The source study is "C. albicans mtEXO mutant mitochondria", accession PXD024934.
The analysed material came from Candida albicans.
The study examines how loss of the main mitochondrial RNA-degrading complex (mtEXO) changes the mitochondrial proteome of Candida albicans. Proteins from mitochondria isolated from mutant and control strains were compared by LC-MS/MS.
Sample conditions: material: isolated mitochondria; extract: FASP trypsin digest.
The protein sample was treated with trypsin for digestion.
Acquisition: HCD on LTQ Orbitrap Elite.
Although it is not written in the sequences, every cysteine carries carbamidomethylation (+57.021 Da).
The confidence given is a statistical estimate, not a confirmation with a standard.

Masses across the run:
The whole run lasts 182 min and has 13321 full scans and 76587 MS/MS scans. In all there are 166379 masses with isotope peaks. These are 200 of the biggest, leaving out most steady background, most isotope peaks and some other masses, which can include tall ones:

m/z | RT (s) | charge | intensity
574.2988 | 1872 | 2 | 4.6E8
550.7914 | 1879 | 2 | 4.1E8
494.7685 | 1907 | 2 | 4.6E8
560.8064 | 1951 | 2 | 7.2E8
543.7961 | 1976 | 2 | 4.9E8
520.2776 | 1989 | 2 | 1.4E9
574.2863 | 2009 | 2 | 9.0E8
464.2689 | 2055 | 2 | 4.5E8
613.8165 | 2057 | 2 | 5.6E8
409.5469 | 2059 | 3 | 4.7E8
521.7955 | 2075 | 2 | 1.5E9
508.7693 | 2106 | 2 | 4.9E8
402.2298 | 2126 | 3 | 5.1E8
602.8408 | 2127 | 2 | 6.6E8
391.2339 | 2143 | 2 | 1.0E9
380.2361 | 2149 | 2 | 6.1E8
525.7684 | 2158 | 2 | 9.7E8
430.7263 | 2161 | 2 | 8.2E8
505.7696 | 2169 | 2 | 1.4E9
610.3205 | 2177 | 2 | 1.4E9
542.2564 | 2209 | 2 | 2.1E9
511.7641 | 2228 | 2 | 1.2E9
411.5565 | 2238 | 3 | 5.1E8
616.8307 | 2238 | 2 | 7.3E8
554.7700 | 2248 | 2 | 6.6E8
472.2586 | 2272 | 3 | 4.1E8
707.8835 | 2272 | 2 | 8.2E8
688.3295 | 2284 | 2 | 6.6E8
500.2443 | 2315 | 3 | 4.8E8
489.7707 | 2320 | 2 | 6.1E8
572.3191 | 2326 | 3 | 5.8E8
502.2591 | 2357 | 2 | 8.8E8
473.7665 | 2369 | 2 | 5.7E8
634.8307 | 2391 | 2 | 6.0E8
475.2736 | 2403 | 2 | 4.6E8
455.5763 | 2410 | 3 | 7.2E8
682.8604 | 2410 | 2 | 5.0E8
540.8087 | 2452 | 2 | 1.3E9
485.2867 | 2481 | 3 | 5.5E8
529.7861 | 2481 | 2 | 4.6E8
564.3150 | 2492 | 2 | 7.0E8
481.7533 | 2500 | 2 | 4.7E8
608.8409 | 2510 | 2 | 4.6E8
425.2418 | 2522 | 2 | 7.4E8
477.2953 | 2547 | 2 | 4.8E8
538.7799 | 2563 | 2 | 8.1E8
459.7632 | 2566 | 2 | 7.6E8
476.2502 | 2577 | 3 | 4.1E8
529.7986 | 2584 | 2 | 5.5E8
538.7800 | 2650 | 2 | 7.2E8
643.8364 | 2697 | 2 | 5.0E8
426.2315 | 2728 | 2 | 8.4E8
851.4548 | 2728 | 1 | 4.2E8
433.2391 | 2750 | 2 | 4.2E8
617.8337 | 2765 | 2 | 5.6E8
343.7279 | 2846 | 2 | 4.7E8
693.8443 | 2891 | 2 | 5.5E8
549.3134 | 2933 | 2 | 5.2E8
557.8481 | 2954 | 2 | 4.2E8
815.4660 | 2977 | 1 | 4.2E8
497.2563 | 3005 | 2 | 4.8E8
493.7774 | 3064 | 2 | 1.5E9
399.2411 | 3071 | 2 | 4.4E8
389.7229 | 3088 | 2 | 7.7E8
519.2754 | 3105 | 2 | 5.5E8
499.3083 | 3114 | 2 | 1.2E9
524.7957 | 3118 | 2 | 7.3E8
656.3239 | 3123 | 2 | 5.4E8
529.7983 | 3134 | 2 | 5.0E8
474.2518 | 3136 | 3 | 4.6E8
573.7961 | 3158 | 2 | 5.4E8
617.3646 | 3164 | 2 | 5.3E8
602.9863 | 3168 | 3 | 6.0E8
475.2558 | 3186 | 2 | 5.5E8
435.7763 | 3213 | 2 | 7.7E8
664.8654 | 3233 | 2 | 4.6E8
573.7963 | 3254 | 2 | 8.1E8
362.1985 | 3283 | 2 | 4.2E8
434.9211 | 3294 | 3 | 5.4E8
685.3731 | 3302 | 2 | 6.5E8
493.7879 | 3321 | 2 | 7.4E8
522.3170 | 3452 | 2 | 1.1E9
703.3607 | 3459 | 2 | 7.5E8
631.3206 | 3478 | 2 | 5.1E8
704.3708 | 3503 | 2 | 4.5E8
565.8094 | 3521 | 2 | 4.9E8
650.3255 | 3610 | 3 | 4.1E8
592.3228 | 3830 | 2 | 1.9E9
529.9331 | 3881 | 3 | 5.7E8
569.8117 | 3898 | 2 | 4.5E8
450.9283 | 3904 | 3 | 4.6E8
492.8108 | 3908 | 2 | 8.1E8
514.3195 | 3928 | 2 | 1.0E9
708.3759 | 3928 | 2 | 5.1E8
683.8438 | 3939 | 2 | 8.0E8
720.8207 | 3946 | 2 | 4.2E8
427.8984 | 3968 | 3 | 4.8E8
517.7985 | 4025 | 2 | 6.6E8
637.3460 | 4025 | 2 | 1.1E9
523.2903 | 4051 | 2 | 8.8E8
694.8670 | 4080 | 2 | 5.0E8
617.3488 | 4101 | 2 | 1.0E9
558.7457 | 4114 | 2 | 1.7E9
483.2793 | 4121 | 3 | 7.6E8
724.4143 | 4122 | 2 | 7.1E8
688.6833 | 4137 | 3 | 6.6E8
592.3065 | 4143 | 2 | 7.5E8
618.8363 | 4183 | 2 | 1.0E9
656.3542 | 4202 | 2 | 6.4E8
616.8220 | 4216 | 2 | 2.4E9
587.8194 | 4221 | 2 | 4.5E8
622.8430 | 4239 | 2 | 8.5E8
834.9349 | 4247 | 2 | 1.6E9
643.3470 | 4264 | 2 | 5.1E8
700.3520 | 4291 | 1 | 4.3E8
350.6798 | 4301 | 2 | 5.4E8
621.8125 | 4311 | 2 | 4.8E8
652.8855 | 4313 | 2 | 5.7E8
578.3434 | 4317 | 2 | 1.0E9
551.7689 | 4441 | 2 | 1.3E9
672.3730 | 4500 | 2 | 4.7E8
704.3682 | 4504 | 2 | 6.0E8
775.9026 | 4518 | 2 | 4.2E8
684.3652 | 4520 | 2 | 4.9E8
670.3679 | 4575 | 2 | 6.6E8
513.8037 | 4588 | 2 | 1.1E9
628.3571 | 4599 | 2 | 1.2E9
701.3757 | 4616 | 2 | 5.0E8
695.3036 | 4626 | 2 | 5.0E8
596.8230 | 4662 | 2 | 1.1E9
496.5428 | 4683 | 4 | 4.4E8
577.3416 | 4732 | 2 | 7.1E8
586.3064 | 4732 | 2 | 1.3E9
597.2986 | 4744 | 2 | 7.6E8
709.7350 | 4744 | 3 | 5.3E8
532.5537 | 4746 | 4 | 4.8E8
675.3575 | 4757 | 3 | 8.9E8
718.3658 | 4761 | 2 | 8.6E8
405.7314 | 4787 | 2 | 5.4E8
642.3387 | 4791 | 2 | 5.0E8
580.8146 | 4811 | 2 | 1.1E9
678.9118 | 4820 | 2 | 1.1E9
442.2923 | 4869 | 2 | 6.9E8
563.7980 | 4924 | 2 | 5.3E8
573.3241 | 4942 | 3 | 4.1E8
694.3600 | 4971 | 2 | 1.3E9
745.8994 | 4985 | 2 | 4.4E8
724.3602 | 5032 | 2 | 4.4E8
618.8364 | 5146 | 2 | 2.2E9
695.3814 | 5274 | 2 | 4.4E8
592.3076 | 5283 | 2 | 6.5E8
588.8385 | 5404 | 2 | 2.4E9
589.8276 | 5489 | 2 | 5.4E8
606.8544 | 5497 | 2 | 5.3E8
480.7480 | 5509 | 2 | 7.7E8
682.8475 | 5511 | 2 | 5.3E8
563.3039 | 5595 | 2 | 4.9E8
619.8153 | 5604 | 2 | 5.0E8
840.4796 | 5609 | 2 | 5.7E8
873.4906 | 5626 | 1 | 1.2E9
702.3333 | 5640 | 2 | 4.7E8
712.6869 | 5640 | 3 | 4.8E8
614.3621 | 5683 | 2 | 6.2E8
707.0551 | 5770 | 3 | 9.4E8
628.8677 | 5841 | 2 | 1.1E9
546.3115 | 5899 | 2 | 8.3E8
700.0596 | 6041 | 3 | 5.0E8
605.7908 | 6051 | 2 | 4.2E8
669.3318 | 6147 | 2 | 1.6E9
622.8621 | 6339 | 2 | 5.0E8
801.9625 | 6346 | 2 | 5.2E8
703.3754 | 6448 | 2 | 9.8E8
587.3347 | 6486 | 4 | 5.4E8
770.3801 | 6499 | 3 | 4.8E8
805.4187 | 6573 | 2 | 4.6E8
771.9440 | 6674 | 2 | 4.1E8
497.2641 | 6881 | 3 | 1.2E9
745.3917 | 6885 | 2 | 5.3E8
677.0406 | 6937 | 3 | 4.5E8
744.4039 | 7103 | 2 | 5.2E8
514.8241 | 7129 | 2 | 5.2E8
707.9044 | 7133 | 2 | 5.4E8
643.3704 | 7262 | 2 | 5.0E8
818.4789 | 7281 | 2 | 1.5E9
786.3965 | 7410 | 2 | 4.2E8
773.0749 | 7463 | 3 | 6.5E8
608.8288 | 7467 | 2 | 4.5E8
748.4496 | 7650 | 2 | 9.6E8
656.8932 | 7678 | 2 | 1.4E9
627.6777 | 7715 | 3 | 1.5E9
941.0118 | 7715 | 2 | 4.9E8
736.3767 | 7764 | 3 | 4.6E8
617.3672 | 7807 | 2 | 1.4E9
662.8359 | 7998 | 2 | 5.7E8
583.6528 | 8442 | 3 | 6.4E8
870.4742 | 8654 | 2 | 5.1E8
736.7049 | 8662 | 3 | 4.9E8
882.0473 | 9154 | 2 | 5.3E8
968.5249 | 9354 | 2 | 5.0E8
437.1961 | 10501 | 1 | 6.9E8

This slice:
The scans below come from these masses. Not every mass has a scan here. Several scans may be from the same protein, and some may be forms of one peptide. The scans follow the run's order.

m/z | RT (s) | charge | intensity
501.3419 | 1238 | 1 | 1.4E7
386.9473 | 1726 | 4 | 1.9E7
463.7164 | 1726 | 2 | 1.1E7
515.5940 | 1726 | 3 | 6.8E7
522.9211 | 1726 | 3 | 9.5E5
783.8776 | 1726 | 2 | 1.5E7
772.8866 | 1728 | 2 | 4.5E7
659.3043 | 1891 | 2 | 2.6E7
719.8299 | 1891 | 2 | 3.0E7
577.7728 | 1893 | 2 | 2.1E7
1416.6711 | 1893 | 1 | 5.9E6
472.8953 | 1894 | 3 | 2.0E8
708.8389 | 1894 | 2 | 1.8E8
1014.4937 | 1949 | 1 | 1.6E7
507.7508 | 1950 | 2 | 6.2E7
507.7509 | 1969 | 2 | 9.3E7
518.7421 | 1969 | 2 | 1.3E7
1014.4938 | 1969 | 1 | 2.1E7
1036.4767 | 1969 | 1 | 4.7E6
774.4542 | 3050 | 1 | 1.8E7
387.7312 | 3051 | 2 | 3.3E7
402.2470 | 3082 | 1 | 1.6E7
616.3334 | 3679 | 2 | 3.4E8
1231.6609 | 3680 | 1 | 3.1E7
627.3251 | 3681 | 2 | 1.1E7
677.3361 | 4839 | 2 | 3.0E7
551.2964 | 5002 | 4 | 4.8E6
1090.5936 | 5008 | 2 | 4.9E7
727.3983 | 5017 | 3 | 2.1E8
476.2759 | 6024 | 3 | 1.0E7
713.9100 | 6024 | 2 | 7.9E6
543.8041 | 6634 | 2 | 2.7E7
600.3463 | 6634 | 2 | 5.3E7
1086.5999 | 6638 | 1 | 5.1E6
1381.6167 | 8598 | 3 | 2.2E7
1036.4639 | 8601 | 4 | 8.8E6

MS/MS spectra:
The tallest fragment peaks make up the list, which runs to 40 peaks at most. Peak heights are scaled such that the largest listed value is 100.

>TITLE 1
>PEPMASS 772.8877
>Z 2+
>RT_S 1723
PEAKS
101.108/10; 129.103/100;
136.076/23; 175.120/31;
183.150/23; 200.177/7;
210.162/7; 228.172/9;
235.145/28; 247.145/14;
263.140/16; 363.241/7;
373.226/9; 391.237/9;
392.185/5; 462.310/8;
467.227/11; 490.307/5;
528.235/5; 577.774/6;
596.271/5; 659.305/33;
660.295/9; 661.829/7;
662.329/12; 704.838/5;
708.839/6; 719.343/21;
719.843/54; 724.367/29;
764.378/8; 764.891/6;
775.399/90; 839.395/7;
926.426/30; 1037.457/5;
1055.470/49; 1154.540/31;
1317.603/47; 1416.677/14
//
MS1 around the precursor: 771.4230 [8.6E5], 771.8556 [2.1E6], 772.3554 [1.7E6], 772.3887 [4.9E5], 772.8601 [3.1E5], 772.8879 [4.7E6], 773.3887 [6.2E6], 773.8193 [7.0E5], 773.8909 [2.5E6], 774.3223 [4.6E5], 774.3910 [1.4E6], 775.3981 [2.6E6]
Annotated peaks: y1 = 175.120, y3 = 467.227, y4 = 596.271, y5 = 724.367, y6 = 839.395, y7 = 926.426, y8 = 1055.470, y8++ = 528.235, y9 = 1154.540, y9++ = 577.774, y10 = 1317.603, y10++ = 659.305, y11 = 1416.677, y11++ = 708.839, b2 = 228.172, b3 = 391.237, b4 = 490.307, y8-H2O = 1037.457, b2-H2O = 210.162, b3-H2O = 373.226, a1 = 101.108, a2 = 200.177, a3 = 363.241, a4 = 462.310, prec-NH3++ = 764.378, int VY-CO = 235.145, int VY = 263.140, int YVE = 392.185, Imm-Y = 136.076
Putative IDs:
* KVYVESDKEYER (confident, 99%)
Source protein: Uncharacterized protein (CAALFM_C107160CA, A0A1D8PE03)

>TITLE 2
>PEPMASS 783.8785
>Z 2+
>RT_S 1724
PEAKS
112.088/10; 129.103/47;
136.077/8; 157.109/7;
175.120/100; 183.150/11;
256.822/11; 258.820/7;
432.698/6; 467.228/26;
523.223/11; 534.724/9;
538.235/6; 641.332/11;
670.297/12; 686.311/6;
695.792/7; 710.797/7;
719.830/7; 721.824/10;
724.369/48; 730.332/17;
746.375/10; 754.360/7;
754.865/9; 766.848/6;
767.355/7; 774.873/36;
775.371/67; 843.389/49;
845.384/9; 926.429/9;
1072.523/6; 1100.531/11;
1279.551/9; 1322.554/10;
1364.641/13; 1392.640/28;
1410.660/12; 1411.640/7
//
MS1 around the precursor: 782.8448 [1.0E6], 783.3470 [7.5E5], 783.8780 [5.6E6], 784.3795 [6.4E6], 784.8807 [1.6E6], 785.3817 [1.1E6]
Compared with scan 1, this peptide measures about 21.98 Da heavier. Recurring here: scan 1's y1, y3, y5 and y7. Moved by the same mass, divided by the ion's charge: scan 1's y10++ to 670.297, y11++ to 719.830.
Annotated peaks: y1 = 175.120, y3 = 467.228, y5 = 724.369, y7 = 926.429, y10++ = 670.297, y11++ = 719.830, b5 = 641.332, b7 = 843.389, b9 = 1100.531, b11 = 1392.640, y1-H2O = 157.109, y10-NH3 = 1322.554, a11 = 1364.641, prec-H2O++ = 774.873, prec-NH3++ = 775.371, Imm-R-NH3 = 112.088, Imm-Y = 136.077
Putative IDs:
* KVYVESDKEYER and a sodium ion in place of a proton (+21.982 Da), position not fixed by the fragments (fairly confident, 90%)
Source protein: Uncharacterized protein (CAALFM_C107160CA, A0A1D8PE03)

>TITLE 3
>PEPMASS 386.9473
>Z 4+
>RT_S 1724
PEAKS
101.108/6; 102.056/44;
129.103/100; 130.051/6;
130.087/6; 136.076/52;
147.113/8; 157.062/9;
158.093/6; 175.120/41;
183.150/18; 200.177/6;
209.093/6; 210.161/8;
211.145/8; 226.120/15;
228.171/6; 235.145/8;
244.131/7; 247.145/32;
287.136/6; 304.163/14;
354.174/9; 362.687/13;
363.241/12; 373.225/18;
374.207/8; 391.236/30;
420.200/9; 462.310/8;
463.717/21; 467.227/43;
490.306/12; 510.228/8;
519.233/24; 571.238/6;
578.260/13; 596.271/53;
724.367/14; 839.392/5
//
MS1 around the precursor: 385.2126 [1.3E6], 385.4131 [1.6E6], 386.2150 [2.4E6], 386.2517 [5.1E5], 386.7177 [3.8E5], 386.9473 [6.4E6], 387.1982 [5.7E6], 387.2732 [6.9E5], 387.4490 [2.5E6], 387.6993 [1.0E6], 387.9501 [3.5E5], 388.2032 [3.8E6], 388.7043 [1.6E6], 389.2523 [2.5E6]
The same neutral mass as scan 1, in a different charge state and at about the same time. Recurring here: scan 1's b2, b3, b4, y1, y3, y4, y5 and y6.
Annotated peaks: y1 = 175.120, y2 = 304.163, y3 = 467.227, y4 = 596.271, y5 = 724.367, y5++ = 362.687, y6 = 839.392, y6++ = 420.200, y7++ = 463.717, b2 = 228.171, b3 = 391.236, b4 = 490.306, y1-NH3 = 158.093, y2-NH3 = 287.136, y4-H2O = 578.260, y5-NH3++ = 354.174, y8-H2O++ = 519.233, b2-H2O = 210.161, b2-NH3 = 211.145, b3-H2O = 373.225, b3-NH3 = 374.207, a1 = 101.108, a2 = 200.177, a3 = 363.241, a4 = 462.310, int DK = 244.131, Imm-E = 102.056, Imm-Y = 136.076
Putative IDs:
* KVYVESDKEYER (confident, 99%)
Source protein: Uncharacterized protein (CAALFM_C107160CA, A0A1D8PE03)

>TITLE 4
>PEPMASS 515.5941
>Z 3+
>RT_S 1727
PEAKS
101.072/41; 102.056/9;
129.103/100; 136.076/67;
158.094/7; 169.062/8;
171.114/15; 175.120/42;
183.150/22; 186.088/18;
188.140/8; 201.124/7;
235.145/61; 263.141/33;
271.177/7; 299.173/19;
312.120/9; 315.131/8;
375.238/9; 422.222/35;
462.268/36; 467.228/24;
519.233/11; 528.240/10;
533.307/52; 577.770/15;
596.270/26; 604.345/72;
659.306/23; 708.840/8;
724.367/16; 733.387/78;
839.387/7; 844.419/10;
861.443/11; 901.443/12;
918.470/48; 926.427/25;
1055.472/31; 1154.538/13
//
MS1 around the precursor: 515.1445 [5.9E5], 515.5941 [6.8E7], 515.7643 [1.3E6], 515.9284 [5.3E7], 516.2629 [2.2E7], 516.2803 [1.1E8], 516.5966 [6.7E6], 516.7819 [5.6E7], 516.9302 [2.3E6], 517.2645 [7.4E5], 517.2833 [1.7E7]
Same neutral mass as scan 1, at another charge and at about the same time. Shared peaks include that scan's y6, y7, y8, y8++, y9, y9++, y10++ and y11++.
Annotated peaks: y1 = 175.120, y3 = 467.228, y4 = 596.270, y5 = 724.367, y6 = 839.387, y7 = 926.427, y8 = 1055.472, y8++ = 528.240, y9 = 1154.538, y9++ = 577.770, y10++ = 659.306, y11++ = 708.840, y1-NH3 = 158.094, y8-H2O++ = 519.233, Imm-E = 102.056, Imm-Y = 136.076
Putative IDs:
* KVYVESDKEYER (confident, 99%)
Source protein: Uncharacterized protein (CAALFM_C107160CA, A0A1D8PE03)
Another precursor seems to contribute: LGQEAASTVR (2+, m/z 516.28): b2 = 171.114, b3 = 299.173, y3 = 375.238, y4 = 462.268, y5 = 533.307, y6 = 604.345, y7 = 733.387, y8 = 861.443, y9 = 918.470

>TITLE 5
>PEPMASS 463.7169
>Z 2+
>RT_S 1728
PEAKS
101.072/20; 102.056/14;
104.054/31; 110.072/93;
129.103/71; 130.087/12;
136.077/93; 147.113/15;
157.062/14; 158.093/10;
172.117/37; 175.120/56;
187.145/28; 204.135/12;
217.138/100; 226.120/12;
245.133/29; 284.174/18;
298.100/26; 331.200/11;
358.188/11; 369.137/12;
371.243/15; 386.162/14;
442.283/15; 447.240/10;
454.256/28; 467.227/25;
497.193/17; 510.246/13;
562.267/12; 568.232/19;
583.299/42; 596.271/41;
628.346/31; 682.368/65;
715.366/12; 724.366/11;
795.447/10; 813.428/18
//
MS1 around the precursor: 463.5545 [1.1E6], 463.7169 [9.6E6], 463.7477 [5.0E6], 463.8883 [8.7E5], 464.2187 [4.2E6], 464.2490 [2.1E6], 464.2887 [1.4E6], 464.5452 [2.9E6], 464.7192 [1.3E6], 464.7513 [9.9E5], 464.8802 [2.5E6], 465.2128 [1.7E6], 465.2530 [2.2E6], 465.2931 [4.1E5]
Against scan 3, the neutral mass is about 618.34 Da lighter. The two peak together, so the shorter may have broken off the longer in the ion source. The peaks in common include that scan's y1, y3, y4 and y5.
Annotated peaks: y1 = 175.120, y3 = 467.227, y4 = 596.271, y5 = 724.366, y1-NH3 = 158.093, Imm-E = 102.056, Imm-Y = 136.077
Putative IDs:
* SDKEYER (fairly confident, 95%)
Source protein: Uncharacterized protein (CAALFM_C107160CA, A0A1D8PE03)

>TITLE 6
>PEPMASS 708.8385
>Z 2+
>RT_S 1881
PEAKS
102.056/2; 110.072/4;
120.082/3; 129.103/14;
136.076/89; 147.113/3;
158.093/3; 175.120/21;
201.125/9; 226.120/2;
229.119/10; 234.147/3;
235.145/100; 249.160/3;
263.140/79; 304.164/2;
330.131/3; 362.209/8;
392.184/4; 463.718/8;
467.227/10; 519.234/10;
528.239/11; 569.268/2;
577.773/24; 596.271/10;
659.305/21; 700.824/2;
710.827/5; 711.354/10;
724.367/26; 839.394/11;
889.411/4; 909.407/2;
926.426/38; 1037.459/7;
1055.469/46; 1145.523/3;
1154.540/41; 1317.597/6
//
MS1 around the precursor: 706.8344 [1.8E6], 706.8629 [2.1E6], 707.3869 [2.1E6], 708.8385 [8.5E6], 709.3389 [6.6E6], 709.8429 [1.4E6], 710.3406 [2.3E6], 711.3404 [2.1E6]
Against scan 3, this peptide measures about 128.10 Da lighter. The peaks in common include that scan's y1, y2, y3, y4, y5, y6 and y7++. Moved by the same mass: that scan's b3 to 263.140 (b2 here), b4 to 362.209 (b3 here).
Annotated peaks: y1 = 175.120, y2 = 304.164, y3 = 467.227, y4 = 596.271, y5 = 724.367, y6 = 839.394, y7 = 926.426, y7++ = 463.718, y8 = 1055.469, y8++ = 528.239, y9 = 1154.540, y9++ = 577.773, y10 = 1317.597, y10++ = 659.305, b2 = 263.140, b3 = 362.209, y1-NH3 = 158.093, y7-NH3 = 909.407, y8-H2O = 1037.459, y8-H2O++ = 519.234, a2 = 235.145, int VE-CO = 201.125, int VE = 229.119, int YVE = 392.184, Imm-E = 102.056, Imm-Y = 136.076
Putative IDs:
* VYVESDKEYER (confident, 99%)
Source protein: Uncharacterized protein (CAALFM_C107160CA, A0A1D8PE03)

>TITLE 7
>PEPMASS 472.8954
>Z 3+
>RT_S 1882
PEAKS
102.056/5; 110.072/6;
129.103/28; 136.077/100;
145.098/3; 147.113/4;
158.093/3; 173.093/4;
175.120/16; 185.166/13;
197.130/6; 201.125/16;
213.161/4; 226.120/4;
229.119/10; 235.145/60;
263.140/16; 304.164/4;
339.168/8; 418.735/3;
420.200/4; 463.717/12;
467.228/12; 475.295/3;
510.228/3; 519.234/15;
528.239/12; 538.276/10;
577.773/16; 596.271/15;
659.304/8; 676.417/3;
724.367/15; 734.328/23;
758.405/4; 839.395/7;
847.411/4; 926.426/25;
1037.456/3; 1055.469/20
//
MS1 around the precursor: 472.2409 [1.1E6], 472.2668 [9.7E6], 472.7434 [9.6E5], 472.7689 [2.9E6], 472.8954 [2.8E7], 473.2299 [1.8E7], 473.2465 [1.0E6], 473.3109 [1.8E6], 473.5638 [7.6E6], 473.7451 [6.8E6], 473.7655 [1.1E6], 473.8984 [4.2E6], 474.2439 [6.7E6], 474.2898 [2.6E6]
Same neutral mass as scan 6, in a different charge state and at about the same time. Shared peaks include that scan's y5, y6, y7, y7++, y8, y8++, y9++ and y10++.
Annotated peaks: y1 = 175.120, y2 = 304.164, y3 = 467.228, y4 = 596.271, y5 = 724.367, y6 = 839.395, y6++ = 420.200, y7 = 926.426, y7++ = 463.717, y8 = 1055.469, y8++ = 528.239, y9++ = 577.773, y10++ = 659.304, b2 = 263.140, y1-NH3 = 158.093, y8-H2O = 1037.456, y8-H2O++ = 519.234, a2 = 235.145, int VE-CO = 201.125, int VE = 229.119, Imm-E = 102.056, Imm-Y = 136.077
Putative IDs:
* VYVESDKEYER (confident, 99%)
Source protein: Uncharacterized protein (CAALFM_C107160CA, A0A1D8PE03)

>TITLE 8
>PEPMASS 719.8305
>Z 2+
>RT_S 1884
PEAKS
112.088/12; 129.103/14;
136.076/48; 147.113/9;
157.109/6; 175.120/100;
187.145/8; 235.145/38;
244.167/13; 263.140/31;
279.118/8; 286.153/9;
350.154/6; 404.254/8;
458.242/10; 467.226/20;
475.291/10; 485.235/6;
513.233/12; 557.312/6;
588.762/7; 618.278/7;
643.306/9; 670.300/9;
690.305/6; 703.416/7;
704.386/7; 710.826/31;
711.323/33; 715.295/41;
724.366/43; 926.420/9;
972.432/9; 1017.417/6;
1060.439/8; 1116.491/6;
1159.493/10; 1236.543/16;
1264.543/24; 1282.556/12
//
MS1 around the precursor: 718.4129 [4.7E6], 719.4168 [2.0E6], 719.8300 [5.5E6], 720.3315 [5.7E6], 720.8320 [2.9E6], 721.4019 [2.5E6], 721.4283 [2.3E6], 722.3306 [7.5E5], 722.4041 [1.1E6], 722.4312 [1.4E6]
Relative to scan 7, the neutral mass is about 21.98 Da heavier. Recurring here: scan 7's b2, y1, y3, y5 and y7. Shifted by that mass, divided by the ion's charge: scan 7's y9++ to 588.762, y10++ to 670.300.
Annotated peaks: y1 = 175.120, y3 = 467.226, y5 = 724.366, y7 = 926.420, y9++ = 588.762, y10++ = 670.300, b2 = 263.140, b4 = 513.233, b6 = 715.295, b8 = 972.432, b10 = 1264.543, y1-H2O = 157.109, y2-H2O = 286.153, y8-NH3 = 1060.439, y9-NH3 = 1159.493, a2 = 235.145, a10 = 1236.543, prec-H2O++ = 710.826, prec-NH3++ = 711.323, Imm-R-NH3 = 112.088, Imm-Y = 136.076
Putative IDs:
* VYVESDKEYER with a sodium ion in place of a proton (+21.982 Da) (unlocalised) (fairly confident, 90%)
Source protein: Uncharacterized protein (CAALFM_C107160CA, A0A1D8PE03)

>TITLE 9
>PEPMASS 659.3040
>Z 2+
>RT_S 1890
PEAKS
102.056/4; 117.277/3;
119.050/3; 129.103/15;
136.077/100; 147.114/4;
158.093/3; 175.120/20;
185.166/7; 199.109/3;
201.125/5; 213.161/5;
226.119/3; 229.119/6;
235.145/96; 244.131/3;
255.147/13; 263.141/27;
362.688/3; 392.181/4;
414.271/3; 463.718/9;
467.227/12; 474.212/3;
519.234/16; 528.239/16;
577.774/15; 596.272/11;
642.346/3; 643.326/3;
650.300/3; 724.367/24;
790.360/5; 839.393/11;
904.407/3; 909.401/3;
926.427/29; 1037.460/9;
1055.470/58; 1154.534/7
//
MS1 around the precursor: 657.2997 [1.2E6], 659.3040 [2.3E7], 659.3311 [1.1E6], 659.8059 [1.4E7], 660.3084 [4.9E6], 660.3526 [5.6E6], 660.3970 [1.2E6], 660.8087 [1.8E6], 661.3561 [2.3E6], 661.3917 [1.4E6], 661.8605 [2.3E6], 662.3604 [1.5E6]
Relative to scan 6, this peptide measures about 99.07 Da lighter. Recurring here: scan 6's y5, y6, y7, y7++, y8, y8++, y9 and y9++. Moved by the same mass: that scan's b3 to 263.141 (b2 here).
Annotated peaks: y1 = 175.120, y3 = 467.227, y4 = 596.272, y5 = 724.367, y5++ = 362.688, y6 = 839.393, y7 = 926.427, y7++ = 463.718, y8 = 1055.470, y8++ = 528.239, y9 = 1154.534, y9++ = 577.774, b2 = 263.141, b3 = 392.181, y1-NH3 = 158.093, y7-NH3 = 909.401, y8-H2O = 1037.460, y8-H2O++ = 519.234, a2 = 235.145, prec-H2O++ = 650.300, int VE-CO = 201.125, int VE = 229.119, int DK = 244.131, Imm-E = 102.056, Imm-Y = 136.077
Putative IDs:
* YVESDKEYER (confident, 99%)
Source protein: Uncharacterized protein (CAALFM_C107160CA, A0A1D8PE03)

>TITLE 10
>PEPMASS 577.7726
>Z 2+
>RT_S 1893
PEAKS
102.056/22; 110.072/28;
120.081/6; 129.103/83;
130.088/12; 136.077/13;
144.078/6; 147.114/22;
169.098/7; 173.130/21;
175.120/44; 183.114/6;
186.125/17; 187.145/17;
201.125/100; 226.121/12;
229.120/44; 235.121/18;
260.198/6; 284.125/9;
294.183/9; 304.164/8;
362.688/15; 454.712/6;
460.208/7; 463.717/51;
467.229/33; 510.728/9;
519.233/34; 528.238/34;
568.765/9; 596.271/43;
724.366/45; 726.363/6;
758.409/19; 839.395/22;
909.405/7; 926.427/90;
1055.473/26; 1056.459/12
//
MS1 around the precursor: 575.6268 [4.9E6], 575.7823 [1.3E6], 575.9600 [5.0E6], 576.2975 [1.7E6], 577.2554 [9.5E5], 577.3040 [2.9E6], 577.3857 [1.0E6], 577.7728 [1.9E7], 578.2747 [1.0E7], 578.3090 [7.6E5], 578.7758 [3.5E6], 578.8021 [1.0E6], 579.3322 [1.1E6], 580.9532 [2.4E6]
Relative to scan 9, the neutral mass is about 163.06 Da lighter. The two peak together, so the shorter may have broken off the longer in the ion source. Shared peaks include scan 9's y4, y5, y5++, y6, y7, y7++, y8 and y8++. Shifted by that mass: scan 9's b3 to 229.120 (b2 here).
Annotated peaks: y1 = 175.120, y2 = 304.164, y3 = 467.229, y4 = 596.271, y5 = 724.366, y5++ = 362.688, y6 = 839.395, y7 = 926.427, y7++ = 463.717, y8 = 1055.473, y8++ = 528.238, b2 = 229.120, y7-NH3 = 909.405, y7-H2O++ = 454.712, y8-H2O++ = 519.233, a2 = 201.125, prec-H2O++ = 568.765, int ESDK = 460.208, Imm-E = 102.056, Imm-Y = 136.077
Putative IDs:
* VESDKEYER (confident, 99%)
Source protein: Uncharacterized protein (CAALFM_C107160CA, A0A1D8PE03)

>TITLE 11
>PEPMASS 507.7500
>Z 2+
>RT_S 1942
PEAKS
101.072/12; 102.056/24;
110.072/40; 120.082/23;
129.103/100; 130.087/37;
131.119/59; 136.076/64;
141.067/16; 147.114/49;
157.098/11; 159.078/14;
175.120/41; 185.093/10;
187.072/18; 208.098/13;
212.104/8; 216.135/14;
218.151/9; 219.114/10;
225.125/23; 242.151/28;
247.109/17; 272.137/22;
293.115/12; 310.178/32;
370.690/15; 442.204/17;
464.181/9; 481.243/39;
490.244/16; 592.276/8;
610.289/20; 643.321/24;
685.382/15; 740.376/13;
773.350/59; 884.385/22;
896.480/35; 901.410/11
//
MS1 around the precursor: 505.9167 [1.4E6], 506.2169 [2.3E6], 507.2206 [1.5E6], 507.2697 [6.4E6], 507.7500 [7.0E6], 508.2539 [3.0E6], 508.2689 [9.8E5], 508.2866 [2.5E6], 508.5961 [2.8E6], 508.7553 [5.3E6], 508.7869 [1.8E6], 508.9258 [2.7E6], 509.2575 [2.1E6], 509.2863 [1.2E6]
Annotated peaks: y1 = 147.114, y2 = 310.178, y4 = 481.243, y5 = 610.289, y6 = 773.350, y7 = 901.410, b2 = 242.151, y1-H2O = 129.103, y1-NH3 = 130.087, y5-H2O = 592.276, y7-NH3 = 884.385, y7-H2O++ = 442.204, b2-NH3 = 225.125, int EG-CO = 159.078, int EG = 187.072, int YE = 293.115, int YEGN = 464.181, Imm-Q = 101.072, Imm-E = 102.056, Imm-Y = 136.076
Putative IDs:
* IQYEGNYK (confident, 99%)
Source protein: Uncharacterized protein (CAALFM_C107160CA, A0A1D8PE03)

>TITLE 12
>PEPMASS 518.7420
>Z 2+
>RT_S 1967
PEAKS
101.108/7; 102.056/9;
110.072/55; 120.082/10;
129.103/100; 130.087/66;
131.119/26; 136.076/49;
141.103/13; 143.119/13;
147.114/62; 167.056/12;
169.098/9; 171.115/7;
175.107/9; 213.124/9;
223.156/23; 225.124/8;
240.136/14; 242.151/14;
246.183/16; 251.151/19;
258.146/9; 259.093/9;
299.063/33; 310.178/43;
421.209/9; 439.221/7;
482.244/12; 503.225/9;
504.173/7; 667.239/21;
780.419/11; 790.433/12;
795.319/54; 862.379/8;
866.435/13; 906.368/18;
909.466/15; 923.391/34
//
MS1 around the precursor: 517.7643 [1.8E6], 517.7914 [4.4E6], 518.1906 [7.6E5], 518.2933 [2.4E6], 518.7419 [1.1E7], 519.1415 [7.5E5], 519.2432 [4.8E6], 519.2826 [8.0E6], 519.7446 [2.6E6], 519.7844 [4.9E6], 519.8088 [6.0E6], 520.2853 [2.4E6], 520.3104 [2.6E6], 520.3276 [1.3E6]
Against scan 11, the neutral mass is about 21.98 Da heavier. Shared peaks include that scan's b2, y1 and y2. Shifted by that mass: that scan's y7 to 923.391.
Annotated peaks: y1 = 147.114, y2 = 310.178, y7 = 923.391, b2 = 242.151, y1-H2O = 129.103, y1-NH3 = 130.087, y7-NH3 = 906.368, b2-NH3 = 225.124, Imm-K = 101.108, Imm-Y = 136.076
Putative IDs:
* IQYEGNYK with a sodium ion in place of a proton (+21.982 Da); the site is not settled (fairly confident, 90%)
Source protein: Uncharacterized protein (CAALFM_C107160CA, A0A1D8PE03)

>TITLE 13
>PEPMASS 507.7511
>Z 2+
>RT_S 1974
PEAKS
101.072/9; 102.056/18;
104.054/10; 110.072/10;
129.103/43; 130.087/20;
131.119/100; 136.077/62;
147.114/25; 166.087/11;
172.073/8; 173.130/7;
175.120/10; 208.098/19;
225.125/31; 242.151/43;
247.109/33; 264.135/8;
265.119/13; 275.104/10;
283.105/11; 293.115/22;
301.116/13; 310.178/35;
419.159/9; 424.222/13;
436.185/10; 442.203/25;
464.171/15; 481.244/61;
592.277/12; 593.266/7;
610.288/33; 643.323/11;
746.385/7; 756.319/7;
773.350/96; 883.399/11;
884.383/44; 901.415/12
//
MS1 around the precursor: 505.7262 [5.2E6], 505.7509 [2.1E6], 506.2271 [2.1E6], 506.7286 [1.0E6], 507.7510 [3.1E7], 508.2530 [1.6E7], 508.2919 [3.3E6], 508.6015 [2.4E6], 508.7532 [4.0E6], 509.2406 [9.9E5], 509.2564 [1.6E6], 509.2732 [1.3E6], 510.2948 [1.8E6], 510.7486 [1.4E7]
Same precursor as scan 11. Shared peaks include scan 11's b2, y1, y2, y4, y5, y6 and y7.
Annotated peaks: y1 = 147.114, y2 = 310.178, y3 = 424.222, y4 = 481.244, y5 = 610.288, y6 = 773.350, y7 = 901.415, b2 = 242.151, y1-H2O = 129.103, y1-NH3 = 130.087, y5-H2O = 592.277, y5-NH3 = 593.266, y6-NH3 = 756.319, y7-H2O = 883.399, y7-NH3 = 884.383, y7-H2O++ = 442.203, b2-NH3 = 225.125, int GN = 172.073, int YE-CO = 265.119, int YE-H2O = 275.104, int EGN-H2O = 283.105, int YE = 293.115, int EGN = 301.116, Imm-Q = 101.072, Imm-E = 102.056, Imm-Y = 136.077
Putative IDs:
* IQYEGNYK (confident, 99%)
Source protein: Uncharacterized protein (CAALFM_C107160CA, A0A1D8PE03)

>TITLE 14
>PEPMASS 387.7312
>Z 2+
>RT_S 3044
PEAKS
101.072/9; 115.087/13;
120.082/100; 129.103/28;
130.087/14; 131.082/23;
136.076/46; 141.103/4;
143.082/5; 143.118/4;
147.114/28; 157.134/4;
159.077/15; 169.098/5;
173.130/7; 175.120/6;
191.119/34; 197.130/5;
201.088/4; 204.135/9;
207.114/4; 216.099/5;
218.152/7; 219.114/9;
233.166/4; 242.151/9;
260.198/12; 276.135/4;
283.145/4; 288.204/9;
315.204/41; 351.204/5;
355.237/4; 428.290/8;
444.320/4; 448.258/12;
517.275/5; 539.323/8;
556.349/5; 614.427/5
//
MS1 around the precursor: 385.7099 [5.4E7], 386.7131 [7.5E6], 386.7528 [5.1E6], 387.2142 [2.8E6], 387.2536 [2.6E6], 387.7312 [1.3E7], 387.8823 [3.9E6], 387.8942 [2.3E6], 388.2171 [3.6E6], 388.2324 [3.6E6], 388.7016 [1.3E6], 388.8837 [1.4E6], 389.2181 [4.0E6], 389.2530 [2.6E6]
Annotated peaks: y1 = 147.114, y2 = 218.152, y3 = 315.204, y4 = 428.290, y5 = 556.349, b2 = 219.114, y1-H2O = 129.103, y1-NH3 = 130.087, y5-NH3 = 539.323, a2 = 191.119, int PA-CO = 141.103, int PA = 169.098, int QL = 242.151, int FQ = 276.135, Imm-Q = 101.072, Imm-F = 120.082
Putative IDs:
* AFQLPAK (confident, 99%)
Source protein: F1F0 ATP synthase subunit h (ATP14, A0A1D8PHL7)

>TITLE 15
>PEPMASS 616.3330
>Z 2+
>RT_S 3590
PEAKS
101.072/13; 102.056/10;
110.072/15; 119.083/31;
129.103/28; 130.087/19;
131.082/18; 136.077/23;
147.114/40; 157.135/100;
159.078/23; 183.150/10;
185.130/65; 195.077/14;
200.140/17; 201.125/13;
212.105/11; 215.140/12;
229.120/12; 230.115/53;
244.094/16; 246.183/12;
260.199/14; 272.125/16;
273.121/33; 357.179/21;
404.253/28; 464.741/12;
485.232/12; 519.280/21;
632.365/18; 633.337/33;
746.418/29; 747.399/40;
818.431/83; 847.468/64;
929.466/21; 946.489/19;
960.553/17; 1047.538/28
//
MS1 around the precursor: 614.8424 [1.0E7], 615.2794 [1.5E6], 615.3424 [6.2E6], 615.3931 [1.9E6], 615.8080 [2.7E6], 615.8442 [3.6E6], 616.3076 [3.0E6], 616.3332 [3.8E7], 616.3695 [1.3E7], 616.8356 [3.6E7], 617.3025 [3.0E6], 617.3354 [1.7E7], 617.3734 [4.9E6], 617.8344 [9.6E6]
Annotated peaks: y1 = 147.114, y2 = 246.183, y4 = 404.253, y5 = 519.280, y6 = 632.365, y7 = 747.399, y8 = 818.431, y9 = 946.489, y10 = 1047.538, b2 = 185.130, y1-H2O = 129.103, y1-NH3 = 130.087, y9-NH3 = 929.466, y9-H2O++ = 464.741, a2 = 157.135, int DI-CO = 201.125, int TQ-H2O = 212.105, int LT = 215.140, int DI = 229.120, int TQ = 230.115, Imm-Q = 101.072
Putative IDs:
* ALTQADIDSAVK (confident, 99%)
Source protein: F1F0 ATP synthase subunit h (ATP14, A0A1D8PHL7)
Another precursor seems to contribute: SANITISNSIGR (2+, m/z 616.84): b2 = 159.078, b3 = 273.121, y6 = 633.337, y7 = 746.418, y8 = 847.468, y9 = 960.553

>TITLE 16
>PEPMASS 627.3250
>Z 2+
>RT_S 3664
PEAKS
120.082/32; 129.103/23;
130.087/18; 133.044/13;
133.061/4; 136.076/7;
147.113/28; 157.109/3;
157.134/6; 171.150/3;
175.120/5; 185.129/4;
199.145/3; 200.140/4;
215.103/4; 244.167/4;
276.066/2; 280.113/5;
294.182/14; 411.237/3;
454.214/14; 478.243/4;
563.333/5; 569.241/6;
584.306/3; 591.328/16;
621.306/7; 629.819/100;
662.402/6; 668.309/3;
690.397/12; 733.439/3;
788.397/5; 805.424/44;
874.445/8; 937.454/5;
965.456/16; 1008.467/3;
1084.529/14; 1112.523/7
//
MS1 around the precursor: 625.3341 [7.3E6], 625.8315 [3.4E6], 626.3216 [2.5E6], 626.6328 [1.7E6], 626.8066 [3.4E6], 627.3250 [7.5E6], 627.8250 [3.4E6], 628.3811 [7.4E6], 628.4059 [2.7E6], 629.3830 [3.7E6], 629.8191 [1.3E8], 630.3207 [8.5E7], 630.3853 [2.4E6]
Annotated peaks: y1 = 147.113, b2 = 185.129, b10 = 1008.467, y1-H2O = 129.103, y1-NH3 = 130.087, a2 = 157.134
Putative IDs:
* ALTQADIDSAVK plus a sodium ion in place of a proton (+21.982 Da), site not determined (doubtful, 30%)
Source protein: F1F0 ATP synthase subunit h (ATP14, A0A1D8PHL7), if the peptide is right

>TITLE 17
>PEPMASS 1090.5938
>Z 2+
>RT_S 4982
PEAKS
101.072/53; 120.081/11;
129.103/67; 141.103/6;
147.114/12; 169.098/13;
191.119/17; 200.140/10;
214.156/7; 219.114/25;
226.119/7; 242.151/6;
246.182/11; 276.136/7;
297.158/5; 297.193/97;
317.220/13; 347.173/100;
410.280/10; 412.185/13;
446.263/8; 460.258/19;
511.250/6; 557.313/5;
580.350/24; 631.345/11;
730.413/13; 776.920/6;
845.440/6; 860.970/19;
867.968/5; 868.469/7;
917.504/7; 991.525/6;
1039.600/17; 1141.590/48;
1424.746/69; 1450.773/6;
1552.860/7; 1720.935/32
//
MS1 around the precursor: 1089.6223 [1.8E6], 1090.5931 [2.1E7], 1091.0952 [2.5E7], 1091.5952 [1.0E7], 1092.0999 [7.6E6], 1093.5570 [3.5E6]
Compared with scan 14, this peptide measures about 1405.73 Da heavier. Shared peaks include that scan's b2 and y1. Shifted by that mass: scan 14's y3 to 1720.935 (y17 here).
Annotated peaks: y1 = 147.114, y2 = 246.182, y3 = 317.220, y4 = 446.263, y6 = 631.345, y7 = 730.413, y8 = 845.440, y11 = 1141.590, y14 = 1424.746, y15++ = 776.920, y17 = 1720.935, y17++ = 860.970, y18++ = 917.504, b2 = 219.114, b3 = 347.173, b4 = 460.258, b5 = 557.313, b10 = 1039.600, b14 = 1450.773, b17++ = 867.968, y1-H2O = 129.103, a2 = 191.119, int PA-CO = 141.103, int PA = 169.098, int AK = 200.140, int QL-CO = 214.156, int PQ = 226.119, int QL = 242.151, int FQ = 276.136, int PQA = 297.158, int PAK = 297.193, int LPAK = 410.280, int PQAD = 412.185, int PQADV = 511.250, int PAKPSV = 580.350, Imm-Q = 101.072, Imm-F = 120.081, b17++ isotope = 868.469
Putative IDs:
* AFQLPAKPSVPQADVNAEAVK (confident, 99%)
Source protein: F1F0 ATP synthase subunit h (ATP14, A0A1D8PHL7)

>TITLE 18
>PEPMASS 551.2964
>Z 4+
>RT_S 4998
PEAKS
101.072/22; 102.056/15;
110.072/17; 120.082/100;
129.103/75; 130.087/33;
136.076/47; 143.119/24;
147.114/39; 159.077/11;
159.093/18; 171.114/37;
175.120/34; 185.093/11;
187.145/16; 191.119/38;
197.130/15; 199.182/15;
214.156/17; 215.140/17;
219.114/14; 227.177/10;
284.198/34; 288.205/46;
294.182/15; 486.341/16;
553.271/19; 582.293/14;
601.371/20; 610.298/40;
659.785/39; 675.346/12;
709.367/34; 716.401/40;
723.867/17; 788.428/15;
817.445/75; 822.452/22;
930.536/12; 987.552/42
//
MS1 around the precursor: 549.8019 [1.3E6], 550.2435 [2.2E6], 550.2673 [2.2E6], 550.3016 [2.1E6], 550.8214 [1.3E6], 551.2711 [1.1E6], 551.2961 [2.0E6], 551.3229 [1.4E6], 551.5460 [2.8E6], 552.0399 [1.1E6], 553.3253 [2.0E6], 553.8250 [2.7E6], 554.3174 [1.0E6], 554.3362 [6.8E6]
Annotated peaks: y1 = 147.114, y11++ = 582.293, y13++ = 675.346, y14++ = 723.867, b2 = 219.114, y1-H2O = 129.103, y1-NH3 = 130.087, a2 = 191.119, Imm-Q = 101.072, Imm-E = 102.056, Imm-F = 120.082
Putative IDs:
* AFQLPAKPSVPQADVNAEAVK + a sodium ion in place of a proton (+21.982 Da) (site open) (tentative, 40%)
Source protein: F1F0 ATP synthase subunit h (ATP14, A0A1D8PHL7), if the peptide is right

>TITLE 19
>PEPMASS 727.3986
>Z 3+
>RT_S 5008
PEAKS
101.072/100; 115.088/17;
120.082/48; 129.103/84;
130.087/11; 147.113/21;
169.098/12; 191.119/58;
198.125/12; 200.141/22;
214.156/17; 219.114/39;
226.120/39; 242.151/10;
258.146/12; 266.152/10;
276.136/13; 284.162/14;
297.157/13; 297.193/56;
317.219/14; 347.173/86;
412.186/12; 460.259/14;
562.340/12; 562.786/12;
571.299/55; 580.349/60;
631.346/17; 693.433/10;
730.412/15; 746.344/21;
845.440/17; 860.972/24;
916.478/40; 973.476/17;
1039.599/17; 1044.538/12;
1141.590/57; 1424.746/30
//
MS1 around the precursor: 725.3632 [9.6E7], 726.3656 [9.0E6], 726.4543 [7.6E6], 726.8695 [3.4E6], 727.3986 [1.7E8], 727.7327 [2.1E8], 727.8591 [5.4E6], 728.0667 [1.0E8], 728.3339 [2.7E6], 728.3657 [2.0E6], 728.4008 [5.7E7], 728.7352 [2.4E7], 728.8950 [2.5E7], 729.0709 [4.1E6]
The same neutral mass as scan 17, in a different charge state and at about the same time. Shared peaks include that scan's y1, y3, y6, y7, y8, y11, y14 and y17++.
Annotated peaks: y1 = 147.113, y3 = 317.219, y6 = 631.346, y7 = 730.412, y8 = 845.440, y9 = 916.478, y10 = 1044.538, y11 = 1141.590, y11++ = 571.299, y14 = 1424.746, y17++ = 860.972, b2 = 219.114, b3 = 347.173, b4 = 460.259, b10 = 1039.599, y1-H2O = 129.103, y1-NH3 = 130.087, y11-NH3++ = 562.786, a2 = 191.119, int PA = 169.098, int PQ-CO = 198.125, int AK = 200.141, int QL-CO = 214.156, int PQ = 226.120, int QL = 242.151, int PSV-H2O = 266.152, int FQ = 276.136, int PSV = 284.162, int PQA = 297.157, int PAK = 297.193, int PQAD = 412.186, int PAKPSV = 580.349, Imm-Q = 101.072, Imm-F = 120.082
Putative IDs:
* AFQLPAKPSVPQADVNAEAVK (confident, 99%)
Source protein: F1F0 ATP synthase subunit h (ATP14, A0A1D8PHL7)

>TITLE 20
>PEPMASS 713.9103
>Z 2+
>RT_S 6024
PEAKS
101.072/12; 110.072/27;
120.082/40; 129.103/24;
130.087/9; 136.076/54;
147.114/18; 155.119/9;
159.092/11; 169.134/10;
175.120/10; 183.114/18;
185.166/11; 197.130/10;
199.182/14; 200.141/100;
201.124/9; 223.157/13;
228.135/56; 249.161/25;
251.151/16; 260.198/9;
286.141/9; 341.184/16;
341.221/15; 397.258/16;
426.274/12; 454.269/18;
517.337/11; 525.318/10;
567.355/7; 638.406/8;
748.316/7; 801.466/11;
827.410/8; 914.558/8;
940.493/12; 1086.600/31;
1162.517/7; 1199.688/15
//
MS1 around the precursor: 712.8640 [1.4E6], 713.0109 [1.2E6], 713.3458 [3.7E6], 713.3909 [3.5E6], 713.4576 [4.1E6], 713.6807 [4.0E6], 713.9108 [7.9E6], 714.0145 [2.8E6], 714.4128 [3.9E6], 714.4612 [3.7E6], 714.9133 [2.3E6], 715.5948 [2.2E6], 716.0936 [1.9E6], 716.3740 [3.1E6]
Annotated peaks: y1 = 147.114, y2 = 260.198, y3 = 397.258, y4 = 525.318, y5 = 638.406, y6 = 801.466, y7 = 914.558, y9 = 1086.600, y10 = 1199.688, b2 = 228.135, b3 = 341.221, y1-H2O = 129.103, y1-NH3 = 130.087, a2 = 200.141, int HI-CO = 223.157, int HI = 251.151, int IGD = 286.141, Imm-Q = 101.072, Imm-H = 110.072, Imm-Y = 136.076
Putative IDs:
* NLIGDLYIQHIK (confident, 99%)
Source protein: F1F0 ATP synthase subunit h (ATP14, A0A1D8PHL7)

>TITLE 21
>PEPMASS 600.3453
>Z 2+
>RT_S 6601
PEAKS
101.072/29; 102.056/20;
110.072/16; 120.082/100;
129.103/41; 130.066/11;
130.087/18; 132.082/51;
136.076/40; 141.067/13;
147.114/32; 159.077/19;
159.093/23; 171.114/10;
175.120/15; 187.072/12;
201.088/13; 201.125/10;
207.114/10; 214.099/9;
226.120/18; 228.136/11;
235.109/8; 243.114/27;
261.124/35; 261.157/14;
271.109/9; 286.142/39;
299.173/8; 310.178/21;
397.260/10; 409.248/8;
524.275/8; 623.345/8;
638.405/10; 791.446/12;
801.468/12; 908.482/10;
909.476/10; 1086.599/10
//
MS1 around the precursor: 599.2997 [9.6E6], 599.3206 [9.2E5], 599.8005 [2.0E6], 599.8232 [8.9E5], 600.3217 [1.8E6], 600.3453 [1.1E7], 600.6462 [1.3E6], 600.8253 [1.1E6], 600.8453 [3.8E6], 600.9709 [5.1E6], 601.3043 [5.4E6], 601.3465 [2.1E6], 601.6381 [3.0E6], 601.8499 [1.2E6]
Relative to scan 20, this peptide measures about 227.13 Da lighter. Recurring here: that scan's y1, y3, y5, y6 and y9.
Annotated peaks: y1 = 147.114, y3 = 397.260, y5 = 638.405, y6 = 801.468, y9 = 1086.599, b2 = 171.114, b3 = 286.142, y1-H2O = 129.103, y1-NH3 = 130.087, Imm-Q = 101.072, Imm-H = 110.072, Imm-Y = 136.076
Putative IDs:
* IGDLYIQHIK (confident, 99%)
Source protein: F1F0 ATP synthase subunit h (ATP14, A0A1D8PHL7)

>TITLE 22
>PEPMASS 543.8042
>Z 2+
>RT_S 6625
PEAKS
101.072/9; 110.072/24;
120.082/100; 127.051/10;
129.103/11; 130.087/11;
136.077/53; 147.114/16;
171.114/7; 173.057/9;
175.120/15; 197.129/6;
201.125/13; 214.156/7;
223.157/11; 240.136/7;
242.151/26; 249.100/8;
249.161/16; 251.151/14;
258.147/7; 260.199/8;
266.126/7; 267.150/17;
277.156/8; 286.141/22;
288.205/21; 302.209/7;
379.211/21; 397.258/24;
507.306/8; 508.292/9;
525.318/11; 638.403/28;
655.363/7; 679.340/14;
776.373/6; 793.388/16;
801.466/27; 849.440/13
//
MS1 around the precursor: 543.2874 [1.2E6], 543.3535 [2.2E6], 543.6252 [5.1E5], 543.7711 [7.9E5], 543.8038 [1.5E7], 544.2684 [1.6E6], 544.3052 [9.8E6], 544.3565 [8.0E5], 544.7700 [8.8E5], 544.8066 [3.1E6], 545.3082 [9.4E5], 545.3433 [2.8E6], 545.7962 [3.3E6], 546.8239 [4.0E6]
Against scan 21, the neutral mass is about 113.08 Da lighter. The two peak together, so the shorter may have broken off the longer in the ion source. The peaks in common include that scan's y1, y3, y5 and y6. Moved by the same mass: that scan's b3 to 173.057 (b2 here).
Annotated peaks: y1 = 147.114, y2 = 260.199, y3 = 397.258, y4 = 525.318, y5 = 638.403, y6 = 801.466, b2 = 173.057, b3 = 286.141, y1-H2O = 129.103, y1-NH3 = 130.087, y4-H2O = 507.306, y4-NH3 = 508.292, a3 = 258.147, int IQH = 379.211, Imm-Q = 101.072, Imm-H = 110.072, Imm-Y = 136.077
Putative IDs:
* GDLYIQHIK (confident, 99%)
Source protein: F1F0 ATP synthase subunit h (ATP14, A0A1D8PHL7)

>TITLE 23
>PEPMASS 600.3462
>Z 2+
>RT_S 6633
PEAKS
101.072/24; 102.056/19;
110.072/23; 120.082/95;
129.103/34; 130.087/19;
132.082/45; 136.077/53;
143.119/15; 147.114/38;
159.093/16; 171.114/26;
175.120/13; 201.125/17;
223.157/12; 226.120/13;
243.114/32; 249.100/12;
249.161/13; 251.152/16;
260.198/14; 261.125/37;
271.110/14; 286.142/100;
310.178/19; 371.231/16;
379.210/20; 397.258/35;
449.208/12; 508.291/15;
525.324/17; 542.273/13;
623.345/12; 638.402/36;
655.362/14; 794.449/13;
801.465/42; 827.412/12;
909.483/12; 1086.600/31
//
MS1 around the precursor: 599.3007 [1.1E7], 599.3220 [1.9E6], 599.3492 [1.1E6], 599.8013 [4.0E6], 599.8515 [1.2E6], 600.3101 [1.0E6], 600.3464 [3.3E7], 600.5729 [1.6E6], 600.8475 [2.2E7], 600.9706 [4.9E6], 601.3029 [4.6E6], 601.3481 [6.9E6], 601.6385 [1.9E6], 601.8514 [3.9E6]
The same precursor as scan 21. Shared peaks include scan 21's b2, b3, y1, y3, y5, y6 and y9.
Annotated peaks: y1 = 147.114, y2 = 260.198, y3 = 397.258, y5 = 638.402, y6 = 801.465, y9 = 1086.600, b2 = 171.114, b3 = 286.142, y1-H2O = 129.103, y1-NH3 = 130.087, y4-NH3 = 508.291, a2 = 143.119, int HI-CO = 223.157, int HI = 251.152, int IQH = 379.210, int GDLY = 449.208, int YIQH = 542.273, Imm-Q = 101.072, Imm-H = 110.072, Imm-Y = 136.077
Putative IDs:
* IGDLYIQHIK (confident, 99%)
Source protein: F1F0 ATP synthase subunit h (ATP14, A0A1D8PHL7)

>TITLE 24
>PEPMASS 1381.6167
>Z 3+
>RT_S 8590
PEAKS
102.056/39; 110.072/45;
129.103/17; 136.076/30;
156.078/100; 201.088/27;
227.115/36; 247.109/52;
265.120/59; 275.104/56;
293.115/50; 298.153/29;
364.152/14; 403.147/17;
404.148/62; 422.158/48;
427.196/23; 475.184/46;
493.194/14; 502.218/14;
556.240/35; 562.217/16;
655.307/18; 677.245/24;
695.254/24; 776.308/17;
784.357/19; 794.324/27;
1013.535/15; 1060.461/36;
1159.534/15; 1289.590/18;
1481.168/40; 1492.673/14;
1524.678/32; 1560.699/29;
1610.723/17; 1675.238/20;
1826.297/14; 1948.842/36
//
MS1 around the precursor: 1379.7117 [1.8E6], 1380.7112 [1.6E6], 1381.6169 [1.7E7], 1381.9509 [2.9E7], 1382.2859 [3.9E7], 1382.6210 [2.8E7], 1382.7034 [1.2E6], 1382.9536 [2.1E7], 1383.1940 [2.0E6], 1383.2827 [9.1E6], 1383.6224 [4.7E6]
Annotated peaks: y1 = 156.078, y2 = 227.115, y3 = 298.153, y4 = 427.196, y5 = 556.240, y6 = 655.307, y7 = 784.357, y9 = 1060.461, y10 = 1159.534, y12 = 1492.673, y16 = 1948.842, y26++ = 1481.168, y27++ = 1524.678, y29++ = 1610.723, b2 = 293.115, b3 = 422.158, b4 = 493.194, b6 = 695.254, b7 = 794.324, b2-H2O = 275.104, b3-H2O = 404.148, b4-H2O = 475.184, b5-H2O = 562.217, b6-H2O = 677.245, b7-H2O = 776.308, a1 = 102.056, a2 = 265.120, int EA = 201.088, int YEA = 364.152, int EASD = 403.147, Imm-H = 110.072, Imm-Y = 136.076
Putative IDs:
* EYEASDVETASPSTVAAEQTKPDEDWFVFEEVEEAAH (confident, 99%)
Source protein: F1F0 ATP synthase subunit h (ATP14, A0A1D8PHL7)

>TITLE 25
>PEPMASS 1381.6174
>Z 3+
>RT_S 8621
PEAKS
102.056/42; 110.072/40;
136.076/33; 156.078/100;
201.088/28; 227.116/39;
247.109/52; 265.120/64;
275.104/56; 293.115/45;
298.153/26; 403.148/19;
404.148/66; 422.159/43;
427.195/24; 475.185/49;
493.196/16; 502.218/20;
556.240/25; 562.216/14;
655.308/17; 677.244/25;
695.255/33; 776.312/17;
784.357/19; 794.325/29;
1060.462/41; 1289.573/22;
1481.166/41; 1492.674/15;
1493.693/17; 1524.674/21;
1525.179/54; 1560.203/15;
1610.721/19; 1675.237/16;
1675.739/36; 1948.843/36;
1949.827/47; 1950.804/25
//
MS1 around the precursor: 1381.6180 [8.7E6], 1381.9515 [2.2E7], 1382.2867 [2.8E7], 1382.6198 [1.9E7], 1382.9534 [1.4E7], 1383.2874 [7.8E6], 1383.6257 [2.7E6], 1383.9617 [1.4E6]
Same precursor as scan 24. Shared peaks include that scan's y4, y5, y6, y7, y9, y12, y16 and y26++.
Annotated peaks: y1 = 156.078, y2 = 227.116, y3 = 298.153, y4 = 427.195, y5 = 556.240, y6 = 655.308, y7 = 784.357, y9 = 1060.462, y12 = 1492.674, y16 = 1948.843, y26++ = 1481.166, y28++ = 1560.203, b2 = 293.115, b3 = 422.159, b4 = 493.196, b6 = 695.255, b7 = 794.325, b2-H2O = 275.104, b3-H2O = 404.148, b4-H2O = 475.185, b5-H2O = 562.216, b6-H2O = 677.244, b7-H2O = 776.312, a1 = 102.056, a2 = 265.120, int EA = 201.088, int EASD = 403.148, Imm-H = 110.072, Imm-Y = 136.076
Putative IDs:
* EYEASDVETASPSTVAAEQTKPDEDWFVFEEVEEAAH (confident, 99%)
Source protein: F1F0 ATP synthase subunit h (ATP14, A0A1D8PHL7)

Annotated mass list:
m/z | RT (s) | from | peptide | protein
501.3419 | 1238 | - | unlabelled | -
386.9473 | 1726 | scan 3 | KVYVESDKEYER | Uncharacterized protein (A0A1D8PE03)
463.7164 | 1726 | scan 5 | SDKEYER | Uncharacterized protein (A0A1D8PE03)
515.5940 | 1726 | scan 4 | KVYVESDKEYER | Uncharacterized protein (A0A1D8PE03)
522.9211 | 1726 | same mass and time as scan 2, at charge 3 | KVYVESDKEYER with a sodium ion in place of a proton (+21.982 Da); the site is not settled | Uncharacterized protein (A0A1D8PE03)
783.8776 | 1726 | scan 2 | KVYVESDKEYER and a sodium ion in place of a proton (+21.982 Da), position not fixed by the fragments | Uncharacterized protein (A0A1D8PE03)
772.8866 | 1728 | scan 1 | KVYVESDKEYER | Uncharacterized protein (A0A1D8PE03)
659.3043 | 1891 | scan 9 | YVESDKEYER | Uncharacterized protein (A0A1D8PE03)
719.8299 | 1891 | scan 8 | VYVESDKEYER + a sodium ion in place of a proton (+21.982 Da) (site open) | Uncharacterized protein (A0A1D8PE03)
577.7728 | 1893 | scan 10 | VESDKEYER | Uncharacterized protein (A0A1D8PE03)
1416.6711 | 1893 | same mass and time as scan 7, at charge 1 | VYVESDKEYER | Uncharacterized protein (A0A1D8PE03)
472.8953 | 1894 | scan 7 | VYVESDKEYER | Uncharacterized protein (A0A1D8PE03)
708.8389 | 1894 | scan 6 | VYVESDKEYER | Uncharacterized protein (A0A1D8PE03)
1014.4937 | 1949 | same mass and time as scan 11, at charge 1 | IQYEGNYK | Uncharacterized protein (A0A1D8PE03)
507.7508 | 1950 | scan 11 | IQYEGNYK | Uncharacterized protein (A0A1D8PE03)
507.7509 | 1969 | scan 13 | IQYEGNYK | Uncharacterized protein (A0A1D8PE03)
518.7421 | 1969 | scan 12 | IQYEGNYK, carrying a sodium ion in place of a proton (+21.982 Da) at an undetermined site | Uncharacterized protein (A0A1D8PE03)
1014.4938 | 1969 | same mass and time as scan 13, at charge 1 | IQYEGNYK | Uncharacterized protein (A0A1D8PE03)
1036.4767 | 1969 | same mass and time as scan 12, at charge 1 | IQYEGNYK with a sodium ion in place of a proton (+21.982 Da) (unlocalised) | Uncharacterized protein (A0A1D8PE03)
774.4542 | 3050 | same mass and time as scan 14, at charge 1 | AFQLPAK | ATP14
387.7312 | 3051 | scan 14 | AFQLPAK | ATP14
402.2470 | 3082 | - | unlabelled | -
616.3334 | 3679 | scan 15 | ALTQADIDSAVK | ATP14
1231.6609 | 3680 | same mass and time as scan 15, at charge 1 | ALTQADIDSAVK | ATP14
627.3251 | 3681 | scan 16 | ALTQADIDSAVK plus a sodium ion in place of a proton (+21.982 Da), site not determined (only a guess) | ATP14, if the peptide is right
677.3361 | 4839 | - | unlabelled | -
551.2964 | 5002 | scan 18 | AFQLPAKPSVPQADVNAEAVK, carrying a sodium ion in place of a proton (+21.982 Da) at an undetermined site (only a guess) | ATP14, if the peptide is right
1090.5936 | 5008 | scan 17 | AFQLPAKPSVPQADVNAEAVK | ATP14
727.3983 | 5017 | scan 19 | AFQLPAKPSVPQADVNAEAVK | ATP14
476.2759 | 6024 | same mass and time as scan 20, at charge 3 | NLIGDLYIQHIK | ATP14
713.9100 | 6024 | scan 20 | NLIGDLYIQHIK | ATP14
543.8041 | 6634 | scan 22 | GDLYIQHIK | ATP14
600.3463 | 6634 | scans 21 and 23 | IGDLYIQHIK | ATP14
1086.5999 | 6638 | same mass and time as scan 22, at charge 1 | GDLYIQHIK | ATP14
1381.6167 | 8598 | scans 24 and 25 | EYEASDVETASPSTVAAEQTKPDEDWFVFEEVEEAAH | ATP14
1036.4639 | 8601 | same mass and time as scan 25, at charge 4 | EYEASDVETASPSTVAAEQTKPDEDWFVFEEVEEAAH | ATP14

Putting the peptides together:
- Scans 1, 2, 3, 4, 5, 6, 7, 8, 9, 10, 11, 12 and 13: 6 peptides of Uncharacterized protein (CAALFM_C107160CA, A0A1D8PE03). These scans cover residues 41-52 and 59-66 of its 68 residues.
- Scans 14, 15, 17, 19, 20, 21, 22, 23, 24 and 25: 7 peptides of F1F0 ATP synthase subunit h (ATP14, A0A1D8PHL7). These scans cover residues 22-33 and 39-108 of its 108 residues. Scans 16 and 18 may belong here too.